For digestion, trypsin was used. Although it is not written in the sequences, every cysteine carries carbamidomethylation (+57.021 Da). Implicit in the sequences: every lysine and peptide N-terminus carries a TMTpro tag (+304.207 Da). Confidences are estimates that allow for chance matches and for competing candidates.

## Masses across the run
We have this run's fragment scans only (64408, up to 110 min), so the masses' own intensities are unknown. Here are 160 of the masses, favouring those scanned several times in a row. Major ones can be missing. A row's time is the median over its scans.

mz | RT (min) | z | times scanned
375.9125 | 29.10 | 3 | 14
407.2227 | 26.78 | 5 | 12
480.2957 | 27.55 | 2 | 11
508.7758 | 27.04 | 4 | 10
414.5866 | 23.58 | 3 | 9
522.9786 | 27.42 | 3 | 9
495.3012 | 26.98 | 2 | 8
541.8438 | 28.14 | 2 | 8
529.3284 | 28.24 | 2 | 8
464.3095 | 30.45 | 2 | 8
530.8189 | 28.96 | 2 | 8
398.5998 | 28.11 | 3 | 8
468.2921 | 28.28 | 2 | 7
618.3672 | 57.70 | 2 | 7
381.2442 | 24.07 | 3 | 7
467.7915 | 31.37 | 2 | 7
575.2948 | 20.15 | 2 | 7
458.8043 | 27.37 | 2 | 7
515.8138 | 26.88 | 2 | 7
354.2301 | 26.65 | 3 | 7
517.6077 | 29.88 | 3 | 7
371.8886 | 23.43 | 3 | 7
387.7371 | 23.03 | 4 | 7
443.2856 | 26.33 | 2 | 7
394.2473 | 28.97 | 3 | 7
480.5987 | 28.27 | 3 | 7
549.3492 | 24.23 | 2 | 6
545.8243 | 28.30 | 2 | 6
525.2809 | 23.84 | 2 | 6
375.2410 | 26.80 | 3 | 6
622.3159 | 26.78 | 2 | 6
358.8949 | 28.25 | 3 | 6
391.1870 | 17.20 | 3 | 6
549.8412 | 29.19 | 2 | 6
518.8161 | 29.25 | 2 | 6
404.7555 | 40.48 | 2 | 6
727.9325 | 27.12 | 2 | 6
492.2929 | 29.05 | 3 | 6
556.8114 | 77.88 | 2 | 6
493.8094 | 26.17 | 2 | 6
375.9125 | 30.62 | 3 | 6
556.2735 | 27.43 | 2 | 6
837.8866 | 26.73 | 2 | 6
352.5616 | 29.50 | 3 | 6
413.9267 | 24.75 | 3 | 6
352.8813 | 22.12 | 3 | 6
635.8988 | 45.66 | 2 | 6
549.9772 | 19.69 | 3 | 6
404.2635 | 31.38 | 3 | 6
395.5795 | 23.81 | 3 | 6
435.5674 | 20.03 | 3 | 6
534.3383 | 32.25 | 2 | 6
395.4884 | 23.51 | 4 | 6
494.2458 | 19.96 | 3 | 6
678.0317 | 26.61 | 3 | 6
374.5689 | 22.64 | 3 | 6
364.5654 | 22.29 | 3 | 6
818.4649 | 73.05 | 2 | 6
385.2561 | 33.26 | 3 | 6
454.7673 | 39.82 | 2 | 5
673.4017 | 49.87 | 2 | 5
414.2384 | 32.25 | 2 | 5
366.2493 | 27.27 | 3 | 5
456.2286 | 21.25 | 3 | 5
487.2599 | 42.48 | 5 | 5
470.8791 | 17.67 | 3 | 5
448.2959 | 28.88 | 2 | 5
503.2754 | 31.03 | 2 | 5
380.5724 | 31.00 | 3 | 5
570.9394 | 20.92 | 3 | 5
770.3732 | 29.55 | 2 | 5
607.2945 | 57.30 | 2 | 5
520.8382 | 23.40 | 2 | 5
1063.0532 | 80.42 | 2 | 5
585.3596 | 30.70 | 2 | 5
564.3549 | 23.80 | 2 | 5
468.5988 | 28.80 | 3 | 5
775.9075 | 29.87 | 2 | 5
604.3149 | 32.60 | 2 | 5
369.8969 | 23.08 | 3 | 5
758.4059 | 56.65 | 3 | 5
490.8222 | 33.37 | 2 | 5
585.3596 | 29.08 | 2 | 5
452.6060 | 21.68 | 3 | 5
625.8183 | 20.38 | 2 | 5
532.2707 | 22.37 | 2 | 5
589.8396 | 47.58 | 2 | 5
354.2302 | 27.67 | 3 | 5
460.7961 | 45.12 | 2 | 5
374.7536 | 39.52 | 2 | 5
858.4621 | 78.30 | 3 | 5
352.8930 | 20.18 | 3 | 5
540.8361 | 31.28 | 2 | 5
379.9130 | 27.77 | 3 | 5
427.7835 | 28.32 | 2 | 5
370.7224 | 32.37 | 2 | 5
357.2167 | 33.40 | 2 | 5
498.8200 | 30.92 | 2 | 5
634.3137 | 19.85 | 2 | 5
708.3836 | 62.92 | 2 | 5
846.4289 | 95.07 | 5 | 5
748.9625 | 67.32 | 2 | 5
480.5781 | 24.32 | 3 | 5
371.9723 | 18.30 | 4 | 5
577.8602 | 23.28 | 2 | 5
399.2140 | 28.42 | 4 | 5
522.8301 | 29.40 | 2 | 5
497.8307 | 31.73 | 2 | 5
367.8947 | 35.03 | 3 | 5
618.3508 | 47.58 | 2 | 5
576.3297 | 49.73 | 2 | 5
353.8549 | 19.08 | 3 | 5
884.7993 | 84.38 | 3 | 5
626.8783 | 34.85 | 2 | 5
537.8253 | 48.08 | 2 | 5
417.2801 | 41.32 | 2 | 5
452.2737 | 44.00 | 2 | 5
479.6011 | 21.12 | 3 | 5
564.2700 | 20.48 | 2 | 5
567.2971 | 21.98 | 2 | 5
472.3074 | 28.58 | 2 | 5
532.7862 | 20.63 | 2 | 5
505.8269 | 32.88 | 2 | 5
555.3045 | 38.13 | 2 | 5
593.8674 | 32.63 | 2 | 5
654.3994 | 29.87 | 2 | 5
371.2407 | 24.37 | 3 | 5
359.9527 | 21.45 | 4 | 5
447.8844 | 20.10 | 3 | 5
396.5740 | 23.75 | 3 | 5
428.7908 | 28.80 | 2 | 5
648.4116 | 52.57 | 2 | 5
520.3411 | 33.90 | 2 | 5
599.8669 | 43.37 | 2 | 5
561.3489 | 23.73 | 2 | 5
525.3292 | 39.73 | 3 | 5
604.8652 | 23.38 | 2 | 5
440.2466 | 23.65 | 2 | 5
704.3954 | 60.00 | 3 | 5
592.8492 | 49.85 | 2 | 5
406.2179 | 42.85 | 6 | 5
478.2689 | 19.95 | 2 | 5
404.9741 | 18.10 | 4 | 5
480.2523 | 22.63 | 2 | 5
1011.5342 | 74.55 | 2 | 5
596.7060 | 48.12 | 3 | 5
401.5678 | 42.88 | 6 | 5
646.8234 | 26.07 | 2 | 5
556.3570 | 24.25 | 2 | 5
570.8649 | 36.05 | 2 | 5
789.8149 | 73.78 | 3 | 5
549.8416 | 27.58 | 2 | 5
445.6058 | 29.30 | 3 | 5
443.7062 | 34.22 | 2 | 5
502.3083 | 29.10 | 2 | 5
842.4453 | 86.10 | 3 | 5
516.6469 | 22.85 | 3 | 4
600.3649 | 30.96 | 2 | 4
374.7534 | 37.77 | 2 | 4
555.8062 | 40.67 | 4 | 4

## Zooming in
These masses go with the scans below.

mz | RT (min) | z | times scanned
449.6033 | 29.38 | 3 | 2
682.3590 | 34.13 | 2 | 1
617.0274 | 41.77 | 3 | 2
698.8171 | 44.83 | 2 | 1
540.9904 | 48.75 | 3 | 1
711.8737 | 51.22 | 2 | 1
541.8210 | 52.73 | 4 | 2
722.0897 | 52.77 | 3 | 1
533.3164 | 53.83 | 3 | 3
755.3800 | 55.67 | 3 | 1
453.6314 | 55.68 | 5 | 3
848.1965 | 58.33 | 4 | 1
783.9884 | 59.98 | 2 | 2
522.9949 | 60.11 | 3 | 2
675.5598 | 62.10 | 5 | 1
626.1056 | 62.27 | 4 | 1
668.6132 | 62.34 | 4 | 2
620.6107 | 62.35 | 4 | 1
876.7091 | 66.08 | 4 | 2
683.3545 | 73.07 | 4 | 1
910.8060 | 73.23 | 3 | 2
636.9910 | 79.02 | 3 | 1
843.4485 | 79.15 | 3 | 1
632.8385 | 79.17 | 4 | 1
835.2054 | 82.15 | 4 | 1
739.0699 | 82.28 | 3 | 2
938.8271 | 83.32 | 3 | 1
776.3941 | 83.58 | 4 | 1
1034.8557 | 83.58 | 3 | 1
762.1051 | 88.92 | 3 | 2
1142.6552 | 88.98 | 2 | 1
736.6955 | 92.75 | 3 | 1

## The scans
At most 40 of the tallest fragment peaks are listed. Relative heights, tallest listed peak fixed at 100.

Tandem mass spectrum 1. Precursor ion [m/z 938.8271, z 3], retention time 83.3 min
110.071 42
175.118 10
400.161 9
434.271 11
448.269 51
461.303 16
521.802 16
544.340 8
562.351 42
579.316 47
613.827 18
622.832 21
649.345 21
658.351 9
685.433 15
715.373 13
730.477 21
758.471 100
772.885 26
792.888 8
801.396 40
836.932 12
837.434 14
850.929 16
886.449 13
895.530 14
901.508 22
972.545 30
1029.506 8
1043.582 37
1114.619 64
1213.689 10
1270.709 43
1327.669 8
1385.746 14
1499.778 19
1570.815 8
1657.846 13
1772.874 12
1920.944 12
Interpreted peaks: {"110.071": "Imm-H", "175.118": "y1", "400.161": "HFD internal", "448.269": "b6²⁺", "461.303": "b2", "521.802": "b7²⁺", "544.340": "b3-H2O", "562.351": "b3", "579.316": "b8²⁺", "613.827": "b9-H2O²⁺", "622.832": "b9²⁺", "649.345": "b10-H2O²⁺", "658.351": "b10²⁺", "685.433": "y6", "715.373": "b11²⁺", "730.477": "a5", "758.471": "b5", "772.885": "b12²⁺", "792.888": "b13-NH3²⁺", "801.396": "b13²⁺", "850.929": "b14²⁺", "886.449": "b15²⁺", "895.530": "b6", "901.508": "y8", "972.545": "y9", "1043.582": "y10", "1114.619": "y11", "1213.689": "y12", "1270.709": "y13", "1385.746": "y14", "1499.778": "y15", "1570.815": "y16", "1657.846": "y17", "1772.874": "y18"}
Top candidate: GVTPVHFDSANDGVAAASEAVNLLR (prob. 99%)

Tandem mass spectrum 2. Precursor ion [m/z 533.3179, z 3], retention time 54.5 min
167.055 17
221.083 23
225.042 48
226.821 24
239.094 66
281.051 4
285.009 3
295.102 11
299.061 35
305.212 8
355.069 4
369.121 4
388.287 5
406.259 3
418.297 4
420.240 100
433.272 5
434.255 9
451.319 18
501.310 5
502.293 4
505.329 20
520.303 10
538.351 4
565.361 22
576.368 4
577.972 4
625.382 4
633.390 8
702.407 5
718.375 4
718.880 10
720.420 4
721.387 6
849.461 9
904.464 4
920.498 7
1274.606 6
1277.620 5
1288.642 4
Interpreted peaks: {"305.212": "intact tag", "433.272": "b1", "451.319": "y1", "502.293": "b2-H2O", "520.303": "b2", "565.361": "y2", "633.390": "b3", "702.407": "b4-H2O", "720.420": "b4", "849.461": "b5", "920.498": "b6"}
Top candidate: QSISEAINK (prob. 99%)

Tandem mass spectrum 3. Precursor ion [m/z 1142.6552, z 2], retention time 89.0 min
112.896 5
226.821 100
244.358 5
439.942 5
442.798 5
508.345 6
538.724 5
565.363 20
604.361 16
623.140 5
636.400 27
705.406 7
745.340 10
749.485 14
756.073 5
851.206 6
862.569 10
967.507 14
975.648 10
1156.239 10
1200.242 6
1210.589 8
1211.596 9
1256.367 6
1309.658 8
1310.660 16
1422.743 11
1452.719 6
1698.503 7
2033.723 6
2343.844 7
Interpreted peaks: {"508.345": "y2", "565.363": "y3", "604.361": "b3", "636.400": "y4", "705.406": "b4", "749.485": "y5", "862.569": "y6", "967.507": "b6", "975.648": "y7", "1210.589": "b8", "1211.596": "b8 iso1", "1309.658": "b9", "1422.743": "b10"}
Top candidate: ALDTFDENVILIAGGK (prob. 99%)

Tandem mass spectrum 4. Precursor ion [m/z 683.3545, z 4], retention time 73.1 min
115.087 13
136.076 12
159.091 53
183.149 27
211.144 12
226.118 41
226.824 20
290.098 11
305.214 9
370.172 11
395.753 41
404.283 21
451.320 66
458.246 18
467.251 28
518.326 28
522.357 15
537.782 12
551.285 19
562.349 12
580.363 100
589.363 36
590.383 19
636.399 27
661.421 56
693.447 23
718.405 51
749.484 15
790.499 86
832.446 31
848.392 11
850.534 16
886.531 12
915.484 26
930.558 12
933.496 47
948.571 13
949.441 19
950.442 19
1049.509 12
Interpreted peaks: {"136.076": "Imm-Y", "159.091": "Imm-W", "183.149": "PI-CO internal", "211.144": "PI internal", "226.118": "PQ internal", "305.214": "intact tag", "370.172": "SGPQ internal", "395.753": "y4²⁺", "404.283": "b1", "451.320": "y1", "518.326": "b2", "562.349": "y2-H2O", "580.363": "y2", "589.363": "b3", "693.447": "y3", "718.405": "b4", "790.499": "y4", "832.446": "b5", "915.484": "b6-H2O", "930.558": "y6-H2O", "933.496": "b6", "948.571": "y6"}
Top candidate: VNAENTWMSGPQYGTPIEK (prob. 99%)
Likely co-fragmented peptide: TLAAPQLVTGQVEEMR, charge 3, m/z 683.04; its peaks: b3 590.383, b4 661.421, y7 848.392, b6 886.531, y8 949.441

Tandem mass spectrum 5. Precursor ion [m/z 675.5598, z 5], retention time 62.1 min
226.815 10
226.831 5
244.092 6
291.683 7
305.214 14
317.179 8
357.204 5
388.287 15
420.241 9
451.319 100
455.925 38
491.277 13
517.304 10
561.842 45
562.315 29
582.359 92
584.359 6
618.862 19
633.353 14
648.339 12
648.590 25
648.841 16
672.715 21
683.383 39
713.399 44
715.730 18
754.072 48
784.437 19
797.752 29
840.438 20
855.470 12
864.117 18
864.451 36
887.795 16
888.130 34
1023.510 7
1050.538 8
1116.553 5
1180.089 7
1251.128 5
Interpreted peaks: {"244.092": "NE internal", "291.683": "y2²⁺", "305.214": "intact tag", "357.204": "y3²⁺", "420.241": "b1", "451.319": "y1", "491.277": "b2", "561.842": "b6²⁺", "562.315": "b3", "582.359": "y2", "618.862": "b7²⁺", "633.353": "b4", "672.715": "b11³⁺", "683.383": "b8²⁺", "713.399": "y3", "715.730": "b12³⁺", "754.072": "b13³⁺", "784.437": "y4", "797.752": "b14³⁺", "840.438": "b15³⁺", "855.470": "y5", "864.117": "b16³⁺", "864.451": "b16³⁺ iso1", "887.795": "b17³⁺", "888.130": "b17³⁺ iso1"}
Top candidate: DAAAGKNEMSKEDMQAAMMK (prob. 99%)

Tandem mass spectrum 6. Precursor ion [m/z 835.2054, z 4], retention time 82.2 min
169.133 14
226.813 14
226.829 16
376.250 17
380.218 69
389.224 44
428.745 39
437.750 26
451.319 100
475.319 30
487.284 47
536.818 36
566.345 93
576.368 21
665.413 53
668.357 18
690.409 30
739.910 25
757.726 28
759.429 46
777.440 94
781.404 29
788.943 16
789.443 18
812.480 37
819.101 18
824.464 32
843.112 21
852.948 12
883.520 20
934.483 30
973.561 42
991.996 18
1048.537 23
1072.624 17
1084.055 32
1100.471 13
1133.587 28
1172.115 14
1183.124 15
Interpreted peaks: {"376.250": "b1", "451.319": "y1", "475.319": "b2", "566.345": "y2", "576.368": "b3", "665.413": "y3", "690.409": "b4", "757.726": "b18³⁺", "759.429": "b5-H2O", "777.440": "b5", "781.404": "b19³⁺", "812.480": "y4", "819.101": "b20³⁺", "852.948": "y12²⁺", "883.520": "y5", "934.483": "y13²⁺", "973.561": "b7", "991.996": "y14²⁺", "1048.537": "y15²⁺", "1072.624": "b8", "1084.055": "y16²⁺", "1133.587": "y17²⁺", "1183.124": "y18²⁺"}
Top candidate: AVTNSPVVVALDYHNRDDALAFVDK (prob. 99%)

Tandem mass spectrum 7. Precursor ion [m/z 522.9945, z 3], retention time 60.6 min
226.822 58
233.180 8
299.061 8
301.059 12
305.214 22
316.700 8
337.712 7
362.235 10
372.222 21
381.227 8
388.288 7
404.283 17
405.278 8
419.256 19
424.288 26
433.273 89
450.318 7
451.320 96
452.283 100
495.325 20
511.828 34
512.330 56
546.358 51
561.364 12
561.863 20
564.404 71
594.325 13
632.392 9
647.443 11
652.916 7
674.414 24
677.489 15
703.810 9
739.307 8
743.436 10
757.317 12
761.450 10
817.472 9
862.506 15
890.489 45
Interpreted peaks: {"305.214": "intact tag", "405.278": "a1", "433.273": "b1", "451.320": "y1", "546.358": "b2", "564.404": "y2", "674.414": "b3", "677.489": "y3", "743.436": "b4-H2O", "761.450": "b4", "890.489": "b5"}
Top candidate: QIQSEIIK (prob. 99%)

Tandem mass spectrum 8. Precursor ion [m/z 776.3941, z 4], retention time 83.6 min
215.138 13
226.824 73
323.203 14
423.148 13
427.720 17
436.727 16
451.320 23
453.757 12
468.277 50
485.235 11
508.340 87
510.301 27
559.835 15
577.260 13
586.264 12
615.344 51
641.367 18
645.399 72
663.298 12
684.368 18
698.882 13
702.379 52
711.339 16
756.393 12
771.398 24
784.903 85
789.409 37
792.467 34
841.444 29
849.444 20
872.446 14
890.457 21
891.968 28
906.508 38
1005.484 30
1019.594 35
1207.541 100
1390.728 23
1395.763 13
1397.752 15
Interpreted peaks: {"215.138": "IT internal", "323.203": "y3²⁺", "451.320": "y1", "453.757": "y5²⁺", "468.277": "b1", "508.340": "y2", "510.301": "y6²⁺", "559.835": "y7²⁺", "615.344": "b2", "641.367": "y8²⁺", "645.399": "y3", "684.368": "b3-H2O", "698.882": "y9²⁺", "702.379": "b3", "756.393": "y10²⁺", "771.398": "b4-H2O", "784.903": "y11²⁺", "789.409": "b4", "792.467": "y4", "841.444": "y12²⁺", "872.446": "b5-H2O", "890.457": "b5", "891.968": "y13²⁺", "906.508": "y5", "1005.484": "b6", "1019.594": "y6", "1207.541": "b8"}
Top candidate: YFSSTDSDITLGDDYVLNFHGK (prob. 99%)

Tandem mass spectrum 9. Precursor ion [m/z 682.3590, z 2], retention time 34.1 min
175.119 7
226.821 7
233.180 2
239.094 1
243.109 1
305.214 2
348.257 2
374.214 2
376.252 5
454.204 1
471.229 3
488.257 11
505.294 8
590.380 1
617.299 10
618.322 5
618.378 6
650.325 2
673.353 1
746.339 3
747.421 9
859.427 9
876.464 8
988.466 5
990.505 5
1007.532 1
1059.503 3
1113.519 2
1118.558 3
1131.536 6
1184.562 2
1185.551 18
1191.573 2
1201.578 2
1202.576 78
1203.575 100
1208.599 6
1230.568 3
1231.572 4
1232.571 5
Interpreted peaks: {"175.119": "y1", "305.214": "intact tag", "348.257": "a1", "374.214": "y3", "376.252": "b1", "471.229": "y4-NH3", "488.257": "y4", "505.294": "b2", "590.380": "a3", "617.299": "y5", "618.378": "b3", "673.353": "precursor-H2O²⁺", "746.339": "y6", "747.421": "b4", "859.427": "y7", "876.464": "b5", "988.466": "y8", "990.505": "b6", "1118.558": "b7"}
Top candidate: AEIEENQAR (prob. 99%)

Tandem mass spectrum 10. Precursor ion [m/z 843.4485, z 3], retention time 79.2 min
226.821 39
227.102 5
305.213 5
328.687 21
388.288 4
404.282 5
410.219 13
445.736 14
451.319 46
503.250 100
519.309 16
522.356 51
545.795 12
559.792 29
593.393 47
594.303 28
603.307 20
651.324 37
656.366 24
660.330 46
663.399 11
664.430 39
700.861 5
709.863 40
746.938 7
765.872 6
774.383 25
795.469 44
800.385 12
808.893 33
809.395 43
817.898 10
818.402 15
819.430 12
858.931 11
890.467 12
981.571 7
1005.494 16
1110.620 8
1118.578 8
Interpreted peaks: {"305.213": "intact tag", "328.687": "b3²⁺", "404.282": "b1", "410.219": "b4²⁺", "445.736": "b5²⁺", "451.319": "y1", "503.250": "b6²⁺", "519.309": "b2", "522.356": "y2", "559.792": "b7²⁺", "593.393": "y3", "594.303": "b8-H2O²⁺", "603.307": "b8²⁺", "651.324": "b9-H2O²⁺", "656.366": "b3", "660.330": "b9²⁺", "664.430": "y4", "700.861": "b10-H2O²⁺", "709.863": "b10²⁺", "765.872": "b11-NH3²⁺", "774.383": "b11²⁺", "795.469": "y5", "808.893": "b12-H2O²⁺", "809.395": "b12-NH3²⁺", "817.898": "b12²⁺", "818.402": "b12²⁺ iso1", "819.430": "b4", "890.467": "b5", "981.571": "y7", "1005.494": "b6", "1110.620": "y8", "1118.578": "b7"}
Top candidate: VDHYADLSNVESVMAAAK (prob. 99%)

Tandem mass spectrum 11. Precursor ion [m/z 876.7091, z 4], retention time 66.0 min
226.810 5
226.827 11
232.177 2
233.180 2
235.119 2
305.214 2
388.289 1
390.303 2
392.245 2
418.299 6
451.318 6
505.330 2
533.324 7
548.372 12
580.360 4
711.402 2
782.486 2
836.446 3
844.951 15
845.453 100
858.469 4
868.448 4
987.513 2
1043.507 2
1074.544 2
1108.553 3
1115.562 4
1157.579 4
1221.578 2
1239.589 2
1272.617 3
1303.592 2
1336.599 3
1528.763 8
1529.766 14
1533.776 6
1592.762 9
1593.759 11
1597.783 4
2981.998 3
Interpreted peaks: {"305.214": "intact tag", "390.303": "a1", "418.299": "b1", "451.318": "y1", "548.372": "y2", "782.486": "y4"}
Top candidate: LTQEQLDNFRQEVHGN[Deamidated]GLSSYPHPK (prob. 35%); else LTQEQLDN[Deamidated]FRQEVHGNGLSSYPHPK (prob. 5%); else LTQEQ[Deamidated]LDNFRQEVHGNGLSSYPHPK (prob. 5%); else LTQ[Deamidated]EQLDNFRQEVHGNGLSSYPHPK (prob. 5%)
The site of the modification is ambiguous.

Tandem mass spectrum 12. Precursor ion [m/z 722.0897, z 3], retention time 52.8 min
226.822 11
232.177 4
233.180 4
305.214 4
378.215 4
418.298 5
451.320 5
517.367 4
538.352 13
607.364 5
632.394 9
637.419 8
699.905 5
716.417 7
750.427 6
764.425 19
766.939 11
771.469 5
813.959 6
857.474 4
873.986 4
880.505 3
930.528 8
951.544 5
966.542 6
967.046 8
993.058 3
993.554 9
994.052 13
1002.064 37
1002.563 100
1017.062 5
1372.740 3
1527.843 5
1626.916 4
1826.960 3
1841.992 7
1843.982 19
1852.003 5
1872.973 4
Interpreted peaks: {"305.214": "intact tag", "418.298": "b1", "451.320": "y1", "517.367": "b2", "538.352": "y2", "607.364": "b8²⁺", "632.394": "b3", "637.419": "y3", "699.905": "b10²⁺", "716.417": "precursor-NH3³⁺", "764.425": "b11²⁺", "766.939": "y11²⁺", "771.469": "b4-NH3", "813.959": "b12²⁺", "857.474": "b13²⁺", "873.986": "y13²⁺", "880.505": "y5", "951.544": "y6", "1527.843": "b11", "1626.916": "b12"}
Top candidate: LVDRPTVQANEVSK (prob. 99%)

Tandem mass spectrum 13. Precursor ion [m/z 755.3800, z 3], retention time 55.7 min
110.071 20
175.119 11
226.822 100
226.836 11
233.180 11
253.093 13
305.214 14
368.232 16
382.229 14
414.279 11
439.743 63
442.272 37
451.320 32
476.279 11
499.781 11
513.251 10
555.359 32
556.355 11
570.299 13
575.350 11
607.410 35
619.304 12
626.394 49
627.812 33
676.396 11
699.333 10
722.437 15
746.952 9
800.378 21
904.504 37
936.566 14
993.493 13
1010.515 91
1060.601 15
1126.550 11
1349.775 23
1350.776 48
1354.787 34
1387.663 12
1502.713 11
Interpreted peaks: {"110.071": "Imm-H", "175.119": "y1", "253.093": "HD internal", "305.214": "intact tag", "382.229": "b4²⁺", "414.279": "a1", "439.743": "b5²⁺", "442.272": "b1", "513.251": "y4", "555.359": "b2", "570.299": "b7²⁺", "619.304": "b8-NH3²⁺", "626.394": "b3", "627.812": "b8²⁺", "699.333": "y5", "800.378": "y6", "993.493": "y8-NH3", "1010.515": "y8"}
Top candidate: HIAHDFNDPLTWSHNR (prob. 99%)

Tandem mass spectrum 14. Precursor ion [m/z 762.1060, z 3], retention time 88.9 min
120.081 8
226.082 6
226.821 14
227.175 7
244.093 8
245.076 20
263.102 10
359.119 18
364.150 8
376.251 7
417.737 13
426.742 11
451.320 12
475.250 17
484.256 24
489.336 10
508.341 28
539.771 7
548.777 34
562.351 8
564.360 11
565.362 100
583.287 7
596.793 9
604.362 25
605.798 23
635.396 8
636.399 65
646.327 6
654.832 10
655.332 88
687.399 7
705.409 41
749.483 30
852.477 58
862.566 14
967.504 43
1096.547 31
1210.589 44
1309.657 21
Same neutral mass as scan 3, at another charge and at about the same time. Recurring here: scan 3's b6, b8, b9, y2, y3, y4, y5 and y6.
Interpreted peaks: {"120.081": "Imm-F", "226.082": "EN-H2O internal", "227.175": "IL internal", "244.093": "EN internal", "245.076": "DE internal", "263.102": "FD internal", "359.119": "DEN internal", "364.150": "DTF internal", "376.251": "b1", "451.320": "y1", "489.336": "b2", "508.341": "y2", "565.362": "y3", "604.362": "b3", "636.399": "y4", "687.399": "b4-H2O", "705.409": "b4", "749.483": "y5", "852.477": "b5", "862.566": "y6", "967.504": "b6", "1096.547": "b7", "1210.589": "b8", "1309.657": "b9"}
Top candidate: ALDTFDENVILIAGGK (prob. 99%)

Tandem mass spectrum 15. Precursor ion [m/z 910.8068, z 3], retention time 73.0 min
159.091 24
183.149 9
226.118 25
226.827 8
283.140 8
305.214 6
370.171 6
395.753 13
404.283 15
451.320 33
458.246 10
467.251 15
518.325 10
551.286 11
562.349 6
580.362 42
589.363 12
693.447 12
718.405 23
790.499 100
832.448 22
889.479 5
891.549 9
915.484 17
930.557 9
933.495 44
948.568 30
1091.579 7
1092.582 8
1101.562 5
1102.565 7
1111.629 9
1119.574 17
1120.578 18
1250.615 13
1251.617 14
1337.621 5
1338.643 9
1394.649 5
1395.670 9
The same neutral mass as scan 4, at another charge and at about the same time. The peaks in common include that scan's b5, b6, y1, y2, y3, y4, y4²⁺ and y6.
Interpreted peaks: {"159.091": "Imm-W", "226.118": "PQ internal", "283.140": "GPQ internal", "305.214": "intact tag", "370.171": "SGPQ internal", "395.753": "y4²⁺", "404.283": "b1", "451.320": "y1", "518.325": "b2", "562.349": "y2-H2O", "580.362": "y2", "589.363": "b3", "693.447": "y3", "718.405": "b4", "790.499": "y4", "832.448": "b5", "891.549": "y5", "915.484": "b6-H2O", "930.557": "y6-H2O", "933.495": "b6", "948.568": "y6", "1091.579": "a7", "1092.582": "a7 iso1", "1101.562": "b7-H2O", "1102.565": "b7-H2O iso1", "1111.629": "y7", "1119.574": "b7", "1120.578": "b7 iso1", "1250.615": "b8", "1251.617": "b8 iso1"}
Top candidate: VNAENTWMSGPQYGTPIEK (prob. 99%)

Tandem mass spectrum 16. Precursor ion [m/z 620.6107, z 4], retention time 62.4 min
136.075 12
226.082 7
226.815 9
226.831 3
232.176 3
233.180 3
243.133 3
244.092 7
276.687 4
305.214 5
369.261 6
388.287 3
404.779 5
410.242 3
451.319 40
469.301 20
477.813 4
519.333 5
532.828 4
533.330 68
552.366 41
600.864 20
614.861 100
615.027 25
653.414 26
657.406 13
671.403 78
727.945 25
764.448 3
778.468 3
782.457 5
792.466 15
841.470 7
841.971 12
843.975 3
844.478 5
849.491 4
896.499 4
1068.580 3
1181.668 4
Interpreted peaks: {"136.075": "Imm-Y", "226.082": "EN-H2O internal", "243.133": "LE internal", "244.092": "EN internal", "276.687": "y2²⁺", "305.214": "intact tag", "369.261": "b1²⁺", "404.779": "b2²⁺", "451.319": "y1", "469.301": "b3²⁺", "533.330": "b4²⁺", "552.366": "y2", "614.861": "b5²⁺", "653.414": "y3", "671.403": "b6²⁺", "727.945": "b7²⁺", "764.448": "y4-H2O", "782.457": "y4", "792.466": "b8²⁺", "849.491": "b9²⁺", "896.499": "y5"}
Top candidate: KAEQYLLENETTK (prob. 99%)

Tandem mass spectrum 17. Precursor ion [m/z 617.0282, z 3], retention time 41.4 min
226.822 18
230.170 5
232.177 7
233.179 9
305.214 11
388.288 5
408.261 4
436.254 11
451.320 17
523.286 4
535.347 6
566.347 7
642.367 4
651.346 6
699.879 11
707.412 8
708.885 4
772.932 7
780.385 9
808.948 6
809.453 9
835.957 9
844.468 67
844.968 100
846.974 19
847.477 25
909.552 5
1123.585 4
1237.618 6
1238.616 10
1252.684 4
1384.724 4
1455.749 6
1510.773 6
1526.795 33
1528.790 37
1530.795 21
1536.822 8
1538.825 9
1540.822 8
Interpreted peaks: {"305.214": "intact tag", "408.261": "a1", "436.254": "b1", "451.320": "y1", "523.286": "b2", "535.347": "y4²⁺", "566.347": "y2", "642.367": "b6²⁺", "651.346": "b3", "699.879": "b7²⁺", "707.412": "y7²⁺", "780.385": "b4"}
Top candidate: MSQEAKDK (prob. 99%)

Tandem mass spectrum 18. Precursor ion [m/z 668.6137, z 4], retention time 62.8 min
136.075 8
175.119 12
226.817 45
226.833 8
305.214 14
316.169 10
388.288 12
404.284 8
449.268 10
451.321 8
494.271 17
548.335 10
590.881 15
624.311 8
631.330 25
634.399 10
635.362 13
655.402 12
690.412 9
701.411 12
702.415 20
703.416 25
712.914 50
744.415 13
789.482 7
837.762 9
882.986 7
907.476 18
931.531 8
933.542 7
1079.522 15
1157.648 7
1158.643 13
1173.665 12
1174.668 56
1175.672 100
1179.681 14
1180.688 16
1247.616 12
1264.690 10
Interpreted peaks: {"136.075": "Imm-Y", "175.119": "y1", "305.214": "intact tag", "316.169": "y5²⁺", "449.268": "b2", "494.271": "y4", "548.335": "b3", "590.881": "b6²⁺", "624.311": "y11²⁺", "631.330": "y5", "635.362": "b4", "655.402": "b7²⁺", "712.914": "b8²⁺", "744.415": "y6", "882.986": "b12²⁺", "907.476": "y7", "1079.522": "y9", "1247.616": "y11"}
Top candidate: GSVSLKEDPAGN[Deamidated]YIHYGVR (prob. 98%)

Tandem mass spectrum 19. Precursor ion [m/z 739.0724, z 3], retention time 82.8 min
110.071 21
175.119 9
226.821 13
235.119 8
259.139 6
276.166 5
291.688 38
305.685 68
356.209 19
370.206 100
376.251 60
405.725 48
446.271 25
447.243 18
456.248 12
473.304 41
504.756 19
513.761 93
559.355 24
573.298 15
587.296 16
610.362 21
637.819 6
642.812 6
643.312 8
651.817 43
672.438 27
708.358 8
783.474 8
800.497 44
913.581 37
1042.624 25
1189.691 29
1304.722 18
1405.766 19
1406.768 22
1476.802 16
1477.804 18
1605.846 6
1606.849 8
Interpreted peaks: {"110.071": "Imm-H", "175.119": "y1", "235.119": "PH internal", "259.139": "y2-NH3", "276.166": "y2", "305.685": "b3²⁺", "370.206": "b4²⁺", "376.251": "b1", "405.725": "b5²⁺", "446.271": "y4", "447.243": "b6-H2O²⁺", "456.248": "b6²⁺", "473.304": "b2", "504.756": "b7-H2O²⁺", "513.761": "b7²⁺", "559.355": "y5", "587.296": "b8²⁺", "610.362": "b3", "642.812": "b9-H2O²⁺", "643.312": "b9-H2O²⁺ iso1", "651.817": "b9²⁺", "672.438": "y6", "708.358": "b10²⁺", "783.474": "y7-NH3", "800.497": "y7", "913.581": "y8", "1042.624": "y9", "1189.691": "y10", "1304.722": "y11", "1405.766": "y12", "1406.768": "y12 iso1", "1476.802": "y13", "1477.804": "y13 iso1", "1605.846": "y14", "1606.849": "y14 iso1"}
Top candidate: APHEATDFEIQLLGITR (prob. 99%)

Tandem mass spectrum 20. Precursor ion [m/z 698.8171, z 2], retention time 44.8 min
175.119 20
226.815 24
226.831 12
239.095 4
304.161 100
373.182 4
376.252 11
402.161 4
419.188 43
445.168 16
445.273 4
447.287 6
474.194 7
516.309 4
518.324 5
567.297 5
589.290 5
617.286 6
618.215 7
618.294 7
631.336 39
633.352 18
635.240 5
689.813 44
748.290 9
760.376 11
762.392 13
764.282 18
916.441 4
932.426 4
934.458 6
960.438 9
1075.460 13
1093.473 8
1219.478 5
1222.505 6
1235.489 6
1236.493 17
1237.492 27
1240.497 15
Interpreted peaks: none made
Top candidate: no peptide assigned

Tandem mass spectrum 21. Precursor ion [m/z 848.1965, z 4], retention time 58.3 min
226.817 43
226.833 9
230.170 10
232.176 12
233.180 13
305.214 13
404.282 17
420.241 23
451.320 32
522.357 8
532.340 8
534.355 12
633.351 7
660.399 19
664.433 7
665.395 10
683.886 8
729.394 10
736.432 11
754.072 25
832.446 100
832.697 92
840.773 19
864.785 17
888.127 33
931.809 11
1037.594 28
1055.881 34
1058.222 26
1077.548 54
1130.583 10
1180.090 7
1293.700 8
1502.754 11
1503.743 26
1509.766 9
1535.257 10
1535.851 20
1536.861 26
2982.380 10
Interpreted peaks: {"305.214": "intact tag", "420.241": "b1", "451.320": "y1", "633.351": "b4", "665.395": "y3-CH4SO", "729.394": "y3", "736.432": "y4-CH4SO", "754.072": "b13³⁺"}
Top candidate: DAAAGKNEMSKEDMQAAM[Oxidation]MK (prob. 50%); else DAAAGKNEMSKEDMQAAMM[Oxidation]K (prob. 40%)
The site of the modification is ambiguous.

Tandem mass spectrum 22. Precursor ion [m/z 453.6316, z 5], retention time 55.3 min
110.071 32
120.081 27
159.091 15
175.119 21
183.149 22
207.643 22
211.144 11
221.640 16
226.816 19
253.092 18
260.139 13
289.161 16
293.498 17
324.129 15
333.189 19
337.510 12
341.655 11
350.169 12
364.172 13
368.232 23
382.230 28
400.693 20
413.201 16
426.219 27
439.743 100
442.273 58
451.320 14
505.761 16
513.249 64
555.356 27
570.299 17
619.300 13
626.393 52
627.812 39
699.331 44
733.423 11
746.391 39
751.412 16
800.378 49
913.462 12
Same neutral mass as scan 13, at another charge and at about the same time. The peaks in common include scan 13's b4²⁺, b5²⁺, b7²⁺, b8²⁺, y1, y4, y5 and y6.
Interpreted peaks: {"110.071": "Imm-H", "120.081": "Imm-F", "159.091": "Imm-W", "175.119": "y1", "183.149": "PL-CO internal", "211.144": "PL internal", "221.640": "b1²⁺", "253.092": "HD internal", "289.161": "y2", "293.498": "b5³⁺", "324.129": "AHD internal", "337.510": "y8³⁺", "341.655": "y5-NH3²⁺", "350.169": "y5²⁺", "382.230": "b4²⁺", "400.693": "y6²⁺", "426.219": "y3", "439.743": "b5²⁺", "442.273": "b1", "505.761": "y8²⁺", "513.249": "y4", "555.356": "b2", "570.299": "b7²⁺", "619.300": "b8-NH3²⁺", "626.393": "b3", "627.812": "b8²⁺", "699.331": "y5", "800.378": "y6", "913.462": "y7"}
Top candidate: HIAHDFNDPLTWSHNR (prob. 99%)

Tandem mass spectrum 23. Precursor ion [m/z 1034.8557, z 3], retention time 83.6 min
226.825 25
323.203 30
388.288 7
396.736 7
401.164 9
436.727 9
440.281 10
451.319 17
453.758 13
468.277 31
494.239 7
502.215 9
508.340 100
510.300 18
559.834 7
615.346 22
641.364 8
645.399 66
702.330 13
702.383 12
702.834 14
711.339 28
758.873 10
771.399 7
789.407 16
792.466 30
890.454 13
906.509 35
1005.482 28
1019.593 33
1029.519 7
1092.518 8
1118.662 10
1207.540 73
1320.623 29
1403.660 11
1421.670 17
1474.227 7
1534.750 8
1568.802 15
Same neutral mass as scan 8, in a different charge state and at about the same time. Recurring here: scan 8's y3²⁺, y4, y5, y5²⁺, y6, y6²⁺, y7²⁺ and y8²⁺.
Interpreted peaks: {"323.203": "y3²⁺", "396.736": "y4²⁺", "401.164": "LGDD internal", "440.281": "a1", "451.319": "y1", "453.758": "y5²⁺", "468.277": "b1", "508.340": "y2", "510.300": "y6²⁺", "559.834": "y7²⁺", "615.346": "b2", "641.364": "y8²⁺", "645.399": "y3", "702.383": "b3", "771.399": "b4-H2O", "789.407": "b4", "792.466": "y4", "890.454": "b5", "906.509": "y5", "1005.482": "b6", "1019.593": "y6", "1092.518": "b7", "1118.662": "y7", "1207.540": "b8", "1320.623": "b9", "1403.660": "b10-H2O", "1421.670": "b10", "1534.750": "b11", "1568.802": "y11"}
Top candidate: YFSSTDSDITLGDDYVLNFHGK (prob. 99%)

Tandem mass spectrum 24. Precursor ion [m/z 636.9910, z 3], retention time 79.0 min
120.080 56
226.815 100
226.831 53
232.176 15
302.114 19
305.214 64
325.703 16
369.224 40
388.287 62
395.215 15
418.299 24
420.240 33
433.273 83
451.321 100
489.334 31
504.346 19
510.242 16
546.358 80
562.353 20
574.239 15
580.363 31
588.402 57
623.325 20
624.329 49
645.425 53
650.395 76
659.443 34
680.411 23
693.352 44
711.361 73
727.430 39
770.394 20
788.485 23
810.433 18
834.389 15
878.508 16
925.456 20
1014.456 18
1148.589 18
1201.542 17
Interpreted peaks: {"120.080": "Imm-F", "305.214": "intact tag", "395.215": "y3-CH4SO", "433.273": "b1", "510.242": "y4-CH4SO", "546.358": "b2", "574.239": "y4", "623.325": "y5-CH4SO", "645.425": "b3", "770.394": "y6-CH4SO", "834.389": "y6"}
Top candidate: QIVWDEFIDM[Oxidation]HR (prob. 90%)
Likely co-fragmented peptide: ALVAENMDLPAIPPR, charge 3, m/z 637.69; its peaks: y3 369.224, b2 489.334, b3 588.402, y6 650.395, b4 659.443, b5 788.485, y8 878.508, b8 1148.589

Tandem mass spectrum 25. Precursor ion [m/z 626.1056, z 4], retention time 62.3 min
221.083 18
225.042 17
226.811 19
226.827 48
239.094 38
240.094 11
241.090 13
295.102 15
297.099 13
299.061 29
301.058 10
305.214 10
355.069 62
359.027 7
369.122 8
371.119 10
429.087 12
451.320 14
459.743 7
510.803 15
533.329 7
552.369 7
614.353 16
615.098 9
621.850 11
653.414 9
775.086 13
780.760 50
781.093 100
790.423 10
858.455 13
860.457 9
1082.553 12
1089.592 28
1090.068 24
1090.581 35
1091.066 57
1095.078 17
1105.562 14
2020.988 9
Interpreted peaks: {"305.214": "intact tag", "451.320": "y1", "459.743": "y5²⁺", "533.329": "b4²⁺", "552.369": "y2", "621.850": "precursor-NH3⁴⁺", "653.414": "y3"}
Top candidate: KAEQYLLENETTK with a sodium ion in place of a proton (+21.982 Da); the site is not settled (prob. 40%)

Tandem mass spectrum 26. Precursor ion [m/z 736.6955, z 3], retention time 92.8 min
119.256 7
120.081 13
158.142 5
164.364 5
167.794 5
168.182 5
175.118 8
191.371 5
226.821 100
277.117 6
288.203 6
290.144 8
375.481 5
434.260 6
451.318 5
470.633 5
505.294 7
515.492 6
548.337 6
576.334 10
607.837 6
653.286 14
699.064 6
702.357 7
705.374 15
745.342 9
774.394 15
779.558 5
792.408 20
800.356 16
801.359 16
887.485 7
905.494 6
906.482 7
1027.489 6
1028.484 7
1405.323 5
Interpreted peaks: {"120.081": "Imm-F", "175.118": "y1", "277.117": "FE internal", "290.144": "y2", "434.260": "b1", "505.294": "b2", "548.337": "a3", "576.334": "b3", "653.286": "y5", "705.374": "b4", "774.394": "b5-H2O", "792.408": "b5", "800.356": "y6", "801.359": "y6 iso1", "887.485": "b6-H2O", "905.494": "b6", "1027.489": "y8", "1028.484": "y8 iso1"}
Top candidate: EAAESLFENLFFSEDR (prob. 99%)

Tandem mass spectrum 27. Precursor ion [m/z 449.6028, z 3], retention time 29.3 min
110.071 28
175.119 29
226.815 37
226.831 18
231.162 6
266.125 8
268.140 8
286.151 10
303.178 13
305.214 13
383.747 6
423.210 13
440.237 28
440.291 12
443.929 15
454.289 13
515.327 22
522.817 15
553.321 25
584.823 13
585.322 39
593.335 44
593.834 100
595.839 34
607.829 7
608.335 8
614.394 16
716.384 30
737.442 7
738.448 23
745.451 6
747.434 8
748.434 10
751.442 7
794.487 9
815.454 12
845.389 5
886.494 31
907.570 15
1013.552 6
Interpreted peaks: {"110.071": "Imm-H", "175.119": "y1", "231.162": "b1²⁺", "266.125": "HQ internal", "286.151": "y2-NH3", "303.178": "y2", "305.214": "intact tag", "423.210": "y3-NH3", "440.237": "y3", "443.929": "precursor-NH3³⁺", "454.289": "b5²⁺", "515.327": "b2-NH3", "522.817": "b6²⁺", "553.321": "y4", "614.394": "b3-NH3", "716.384": "y5", "794.487": "b4", "815.454": "y6", "886.494": "y7", "907.570": "b5"}
Top candidate: RAVYLHQR (prob. 99%)

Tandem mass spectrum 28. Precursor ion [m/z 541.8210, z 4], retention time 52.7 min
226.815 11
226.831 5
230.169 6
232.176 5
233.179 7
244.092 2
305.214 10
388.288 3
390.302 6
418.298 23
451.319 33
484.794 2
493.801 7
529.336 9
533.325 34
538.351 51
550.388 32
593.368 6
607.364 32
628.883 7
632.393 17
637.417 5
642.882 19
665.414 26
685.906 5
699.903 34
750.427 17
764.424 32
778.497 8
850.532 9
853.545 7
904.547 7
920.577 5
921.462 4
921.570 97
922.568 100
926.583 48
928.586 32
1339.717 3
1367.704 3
The same neutral mass as scan 12, at another charge and at about the same time. The peaks in common include scan 12's b1, b3, b8²⁺, b10²⁺, b11²⁺, y1, y2 and y3.
Interpreted peaks: {"305.214": "intact tag", "390.302": "a1", "418.298": "b1", "451.319": "y1", "484.794": "b6-H2O²⁺", "493.801": "b6²⁺", "538.351": "y2", "607.364": "b8²⁺", "632.393": "b3", "637.417": "y3", "642.882": "b9²⁺", "699.903": "b10²⁺", "764.424": "b11²⁺"}
Top candidate: LVDRPTVQANEVSK (prob. 99%)

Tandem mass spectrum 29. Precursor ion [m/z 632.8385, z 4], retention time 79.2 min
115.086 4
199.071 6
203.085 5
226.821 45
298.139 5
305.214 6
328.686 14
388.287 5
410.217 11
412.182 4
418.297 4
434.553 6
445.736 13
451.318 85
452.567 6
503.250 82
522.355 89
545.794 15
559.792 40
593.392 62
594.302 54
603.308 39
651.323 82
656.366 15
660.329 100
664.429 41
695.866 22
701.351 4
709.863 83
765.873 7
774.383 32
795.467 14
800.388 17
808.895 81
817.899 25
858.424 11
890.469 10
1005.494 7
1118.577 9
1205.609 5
The same neutral mass as scan 10, at another charge and at about the same time. The peaks in common include scan 10's b10²⁺, b11²⁺, b12²⁺, y1, y2, y3, y4 and y5.
Interpreted peaks: {"203.085": "MA internal", "305.214": "intact tag", "328.686": "b3²⁺", "410.217": "b4²⁺", "445.736": "b5²⁺", "451.318": "y1", "503.250": "b6²⁺", "522.355": "y2", "559.792": "b7²⁺", "593.392": "y3", "594.302": "b8-H2O²⁺", "603.308": "b8²⁺", "651.323": "b9-H2O²⁺", "656.366": "b3", "660.329": "b9²⁺", "664.429": "y4", "701.351": "b10-NH3²⁺", "709.863": "b10²⁺", "765.873": "b11-NH3²⁺", "774.383": "b11²⁺", "795.467": "y5", "808.895": "b12-H2O²⁺", "817.899": "b12²⁺", "858.424": "b13-H2O²⁺", "890.469": "b5", "1005.494": "b6", "1118.577": "b7", "1205.609": "b8"}
Top candidate: VDHYADLSNVESVMAAAK (prob. 99%)

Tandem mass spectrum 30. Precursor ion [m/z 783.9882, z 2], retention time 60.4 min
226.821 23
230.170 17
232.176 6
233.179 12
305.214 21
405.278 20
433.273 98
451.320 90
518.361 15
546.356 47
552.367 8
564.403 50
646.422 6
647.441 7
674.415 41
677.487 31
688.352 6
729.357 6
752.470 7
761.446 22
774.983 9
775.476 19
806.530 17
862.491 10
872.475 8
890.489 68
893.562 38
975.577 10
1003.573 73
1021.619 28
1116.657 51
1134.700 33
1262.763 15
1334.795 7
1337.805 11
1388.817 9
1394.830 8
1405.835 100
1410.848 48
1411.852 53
Same neutral mass as scan 7, in a different charge state and at about the same time. Recurring here: scan 7's b1, b2, b3, b4, b5, y1, y2 and y3.
Interpreted peaks: {"305.214": "intact tag", "405.278": "a1", "433.273": "b1", "451.320": "y1", "518.361": "a2", "546.356": "b2", "564.403": "y2", "646.422": "a3", "674.415": "b3", "677.487": "y3", "761.446": "b4", "774.983": "precursor-H2O²⁺", "775.476": "precursor-NH3²⁺", "806.530": "y4", "862.491": "a5", "872.475": "b5-H2O", "890.489": "b5", "893.562": "y5", "975.577": "a6", "1003.573": "b6", "1021.619": "y6", "1116.657": "b7", "1134.700": "y7"}
Top candidate: QIQSEIIK (prob. 99%)

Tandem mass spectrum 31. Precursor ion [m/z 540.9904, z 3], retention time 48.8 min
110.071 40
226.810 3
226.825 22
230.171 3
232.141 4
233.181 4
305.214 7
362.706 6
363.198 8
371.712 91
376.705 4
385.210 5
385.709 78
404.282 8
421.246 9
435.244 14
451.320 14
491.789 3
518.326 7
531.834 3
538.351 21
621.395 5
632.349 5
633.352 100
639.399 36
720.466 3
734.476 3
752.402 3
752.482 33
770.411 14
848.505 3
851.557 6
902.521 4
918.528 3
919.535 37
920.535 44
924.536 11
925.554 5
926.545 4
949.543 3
Interpreted peaks: {"110.071": "Imm-H", "305.214": "intact tag", "376.705": "b4-H2O²⁺", "385.709": "b4²⁺", "404.282": "b1", "435.244": "b5²⁺", "451.320": "y1", "491.789": "b6²⁺", "518.326": "b2", "538.351": "y2", "621.395": "y3-H2O", "633.352": "b3", "639.399": "y3", "734.476": "y4-H2O", "752.402": "b4-H2O", "752.482": "y4", "770.411": "b4", "851.557": "y5"}
Top candidate: VNDHVLTSK (prob. 99%)

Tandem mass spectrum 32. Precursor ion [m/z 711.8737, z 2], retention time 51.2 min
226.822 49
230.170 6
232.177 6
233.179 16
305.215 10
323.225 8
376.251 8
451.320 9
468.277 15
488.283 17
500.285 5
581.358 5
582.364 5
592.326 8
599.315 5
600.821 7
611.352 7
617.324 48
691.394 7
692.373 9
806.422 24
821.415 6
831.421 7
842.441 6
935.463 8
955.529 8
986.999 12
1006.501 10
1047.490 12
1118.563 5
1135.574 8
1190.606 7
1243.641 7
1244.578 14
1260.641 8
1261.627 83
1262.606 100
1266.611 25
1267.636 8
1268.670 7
Interpreted peaks: {"305.215": "intact tag", "376.251": "b1", "488.283": "y4", "592.326": "b3", "599.315": "y5-H2O", "617.324": "y5", "691.394": "b4", "806.422": "b5", "831.421": "y7", "935.463": "b6", "1006.501": "b7", "1047.490": "y9"}
Top candidate: ASEVDEALQ[Deamidated]R (prob. 98%)

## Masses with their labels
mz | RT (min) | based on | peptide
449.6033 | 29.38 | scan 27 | RAVYLHQR
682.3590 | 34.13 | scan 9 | AEIEENQAR
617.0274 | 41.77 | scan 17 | MSQEAKDK
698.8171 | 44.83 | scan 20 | no label
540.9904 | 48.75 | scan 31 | VNDHVLTSK
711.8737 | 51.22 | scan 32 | ASEVDEALQ[Deamidated]R
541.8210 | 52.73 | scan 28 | LVDRPTVQANEVSK
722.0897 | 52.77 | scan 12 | LVDRPTVQANEVSK
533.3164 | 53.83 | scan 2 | QSISEAINK
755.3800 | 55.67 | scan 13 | HIAHDFNDPLTWSHNR
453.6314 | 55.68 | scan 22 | HIAHDFNDPLTWSHNR
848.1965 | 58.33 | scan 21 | DAAAGKNEMSKEDMQAAM[Oxidation]MK (site uncertain)
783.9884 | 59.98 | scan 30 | QIQSEIIK
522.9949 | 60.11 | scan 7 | QIQSEIIK
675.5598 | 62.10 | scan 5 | DAAAGKNEMSKEDMQAAMMK
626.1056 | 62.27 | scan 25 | KAEQYLLENETTK + a sodium ion in place of a proton (+21.982 Da) (site open) (only a guess)
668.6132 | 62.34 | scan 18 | GSVSLKEDPAGN[Deamidated]YIHYGVR
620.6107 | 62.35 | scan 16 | KAEQYLLENETTK
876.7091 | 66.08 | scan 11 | LTQEQLDNFRQEVHGN[Deamidated]GLSSYPHPK (only a guess)
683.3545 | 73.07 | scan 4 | VNAENTWMSGPQYGTPIEK
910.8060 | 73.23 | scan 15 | VNAENTWMSGPQYGTPIEK
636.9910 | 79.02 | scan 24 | QIVWDEFIDM[Oxidation]HR
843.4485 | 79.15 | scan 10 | VDHYADLSNVESVMAAAK
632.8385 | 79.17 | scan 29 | VDHYADLSNVESVMAAAK
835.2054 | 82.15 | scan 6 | AVTNSPVVVALDYHNRDDALAFVDK
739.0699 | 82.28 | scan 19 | APHEATDFEIQLLGITR
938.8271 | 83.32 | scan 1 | GVTPVHFDSANDGVAAASEAVNLLR
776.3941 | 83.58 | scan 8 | YFSSTDSDITLGDDYVLNFHGK
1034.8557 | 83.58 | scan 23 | YFSSTDSDITLGDDYVLNFHGK
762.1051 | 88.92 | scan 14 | ALDTFDENVILIAGGK
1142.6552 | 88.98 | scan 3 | ALDTFDENVILIAGGK
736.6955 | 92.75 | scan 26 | EAAESLFENLFFSEDR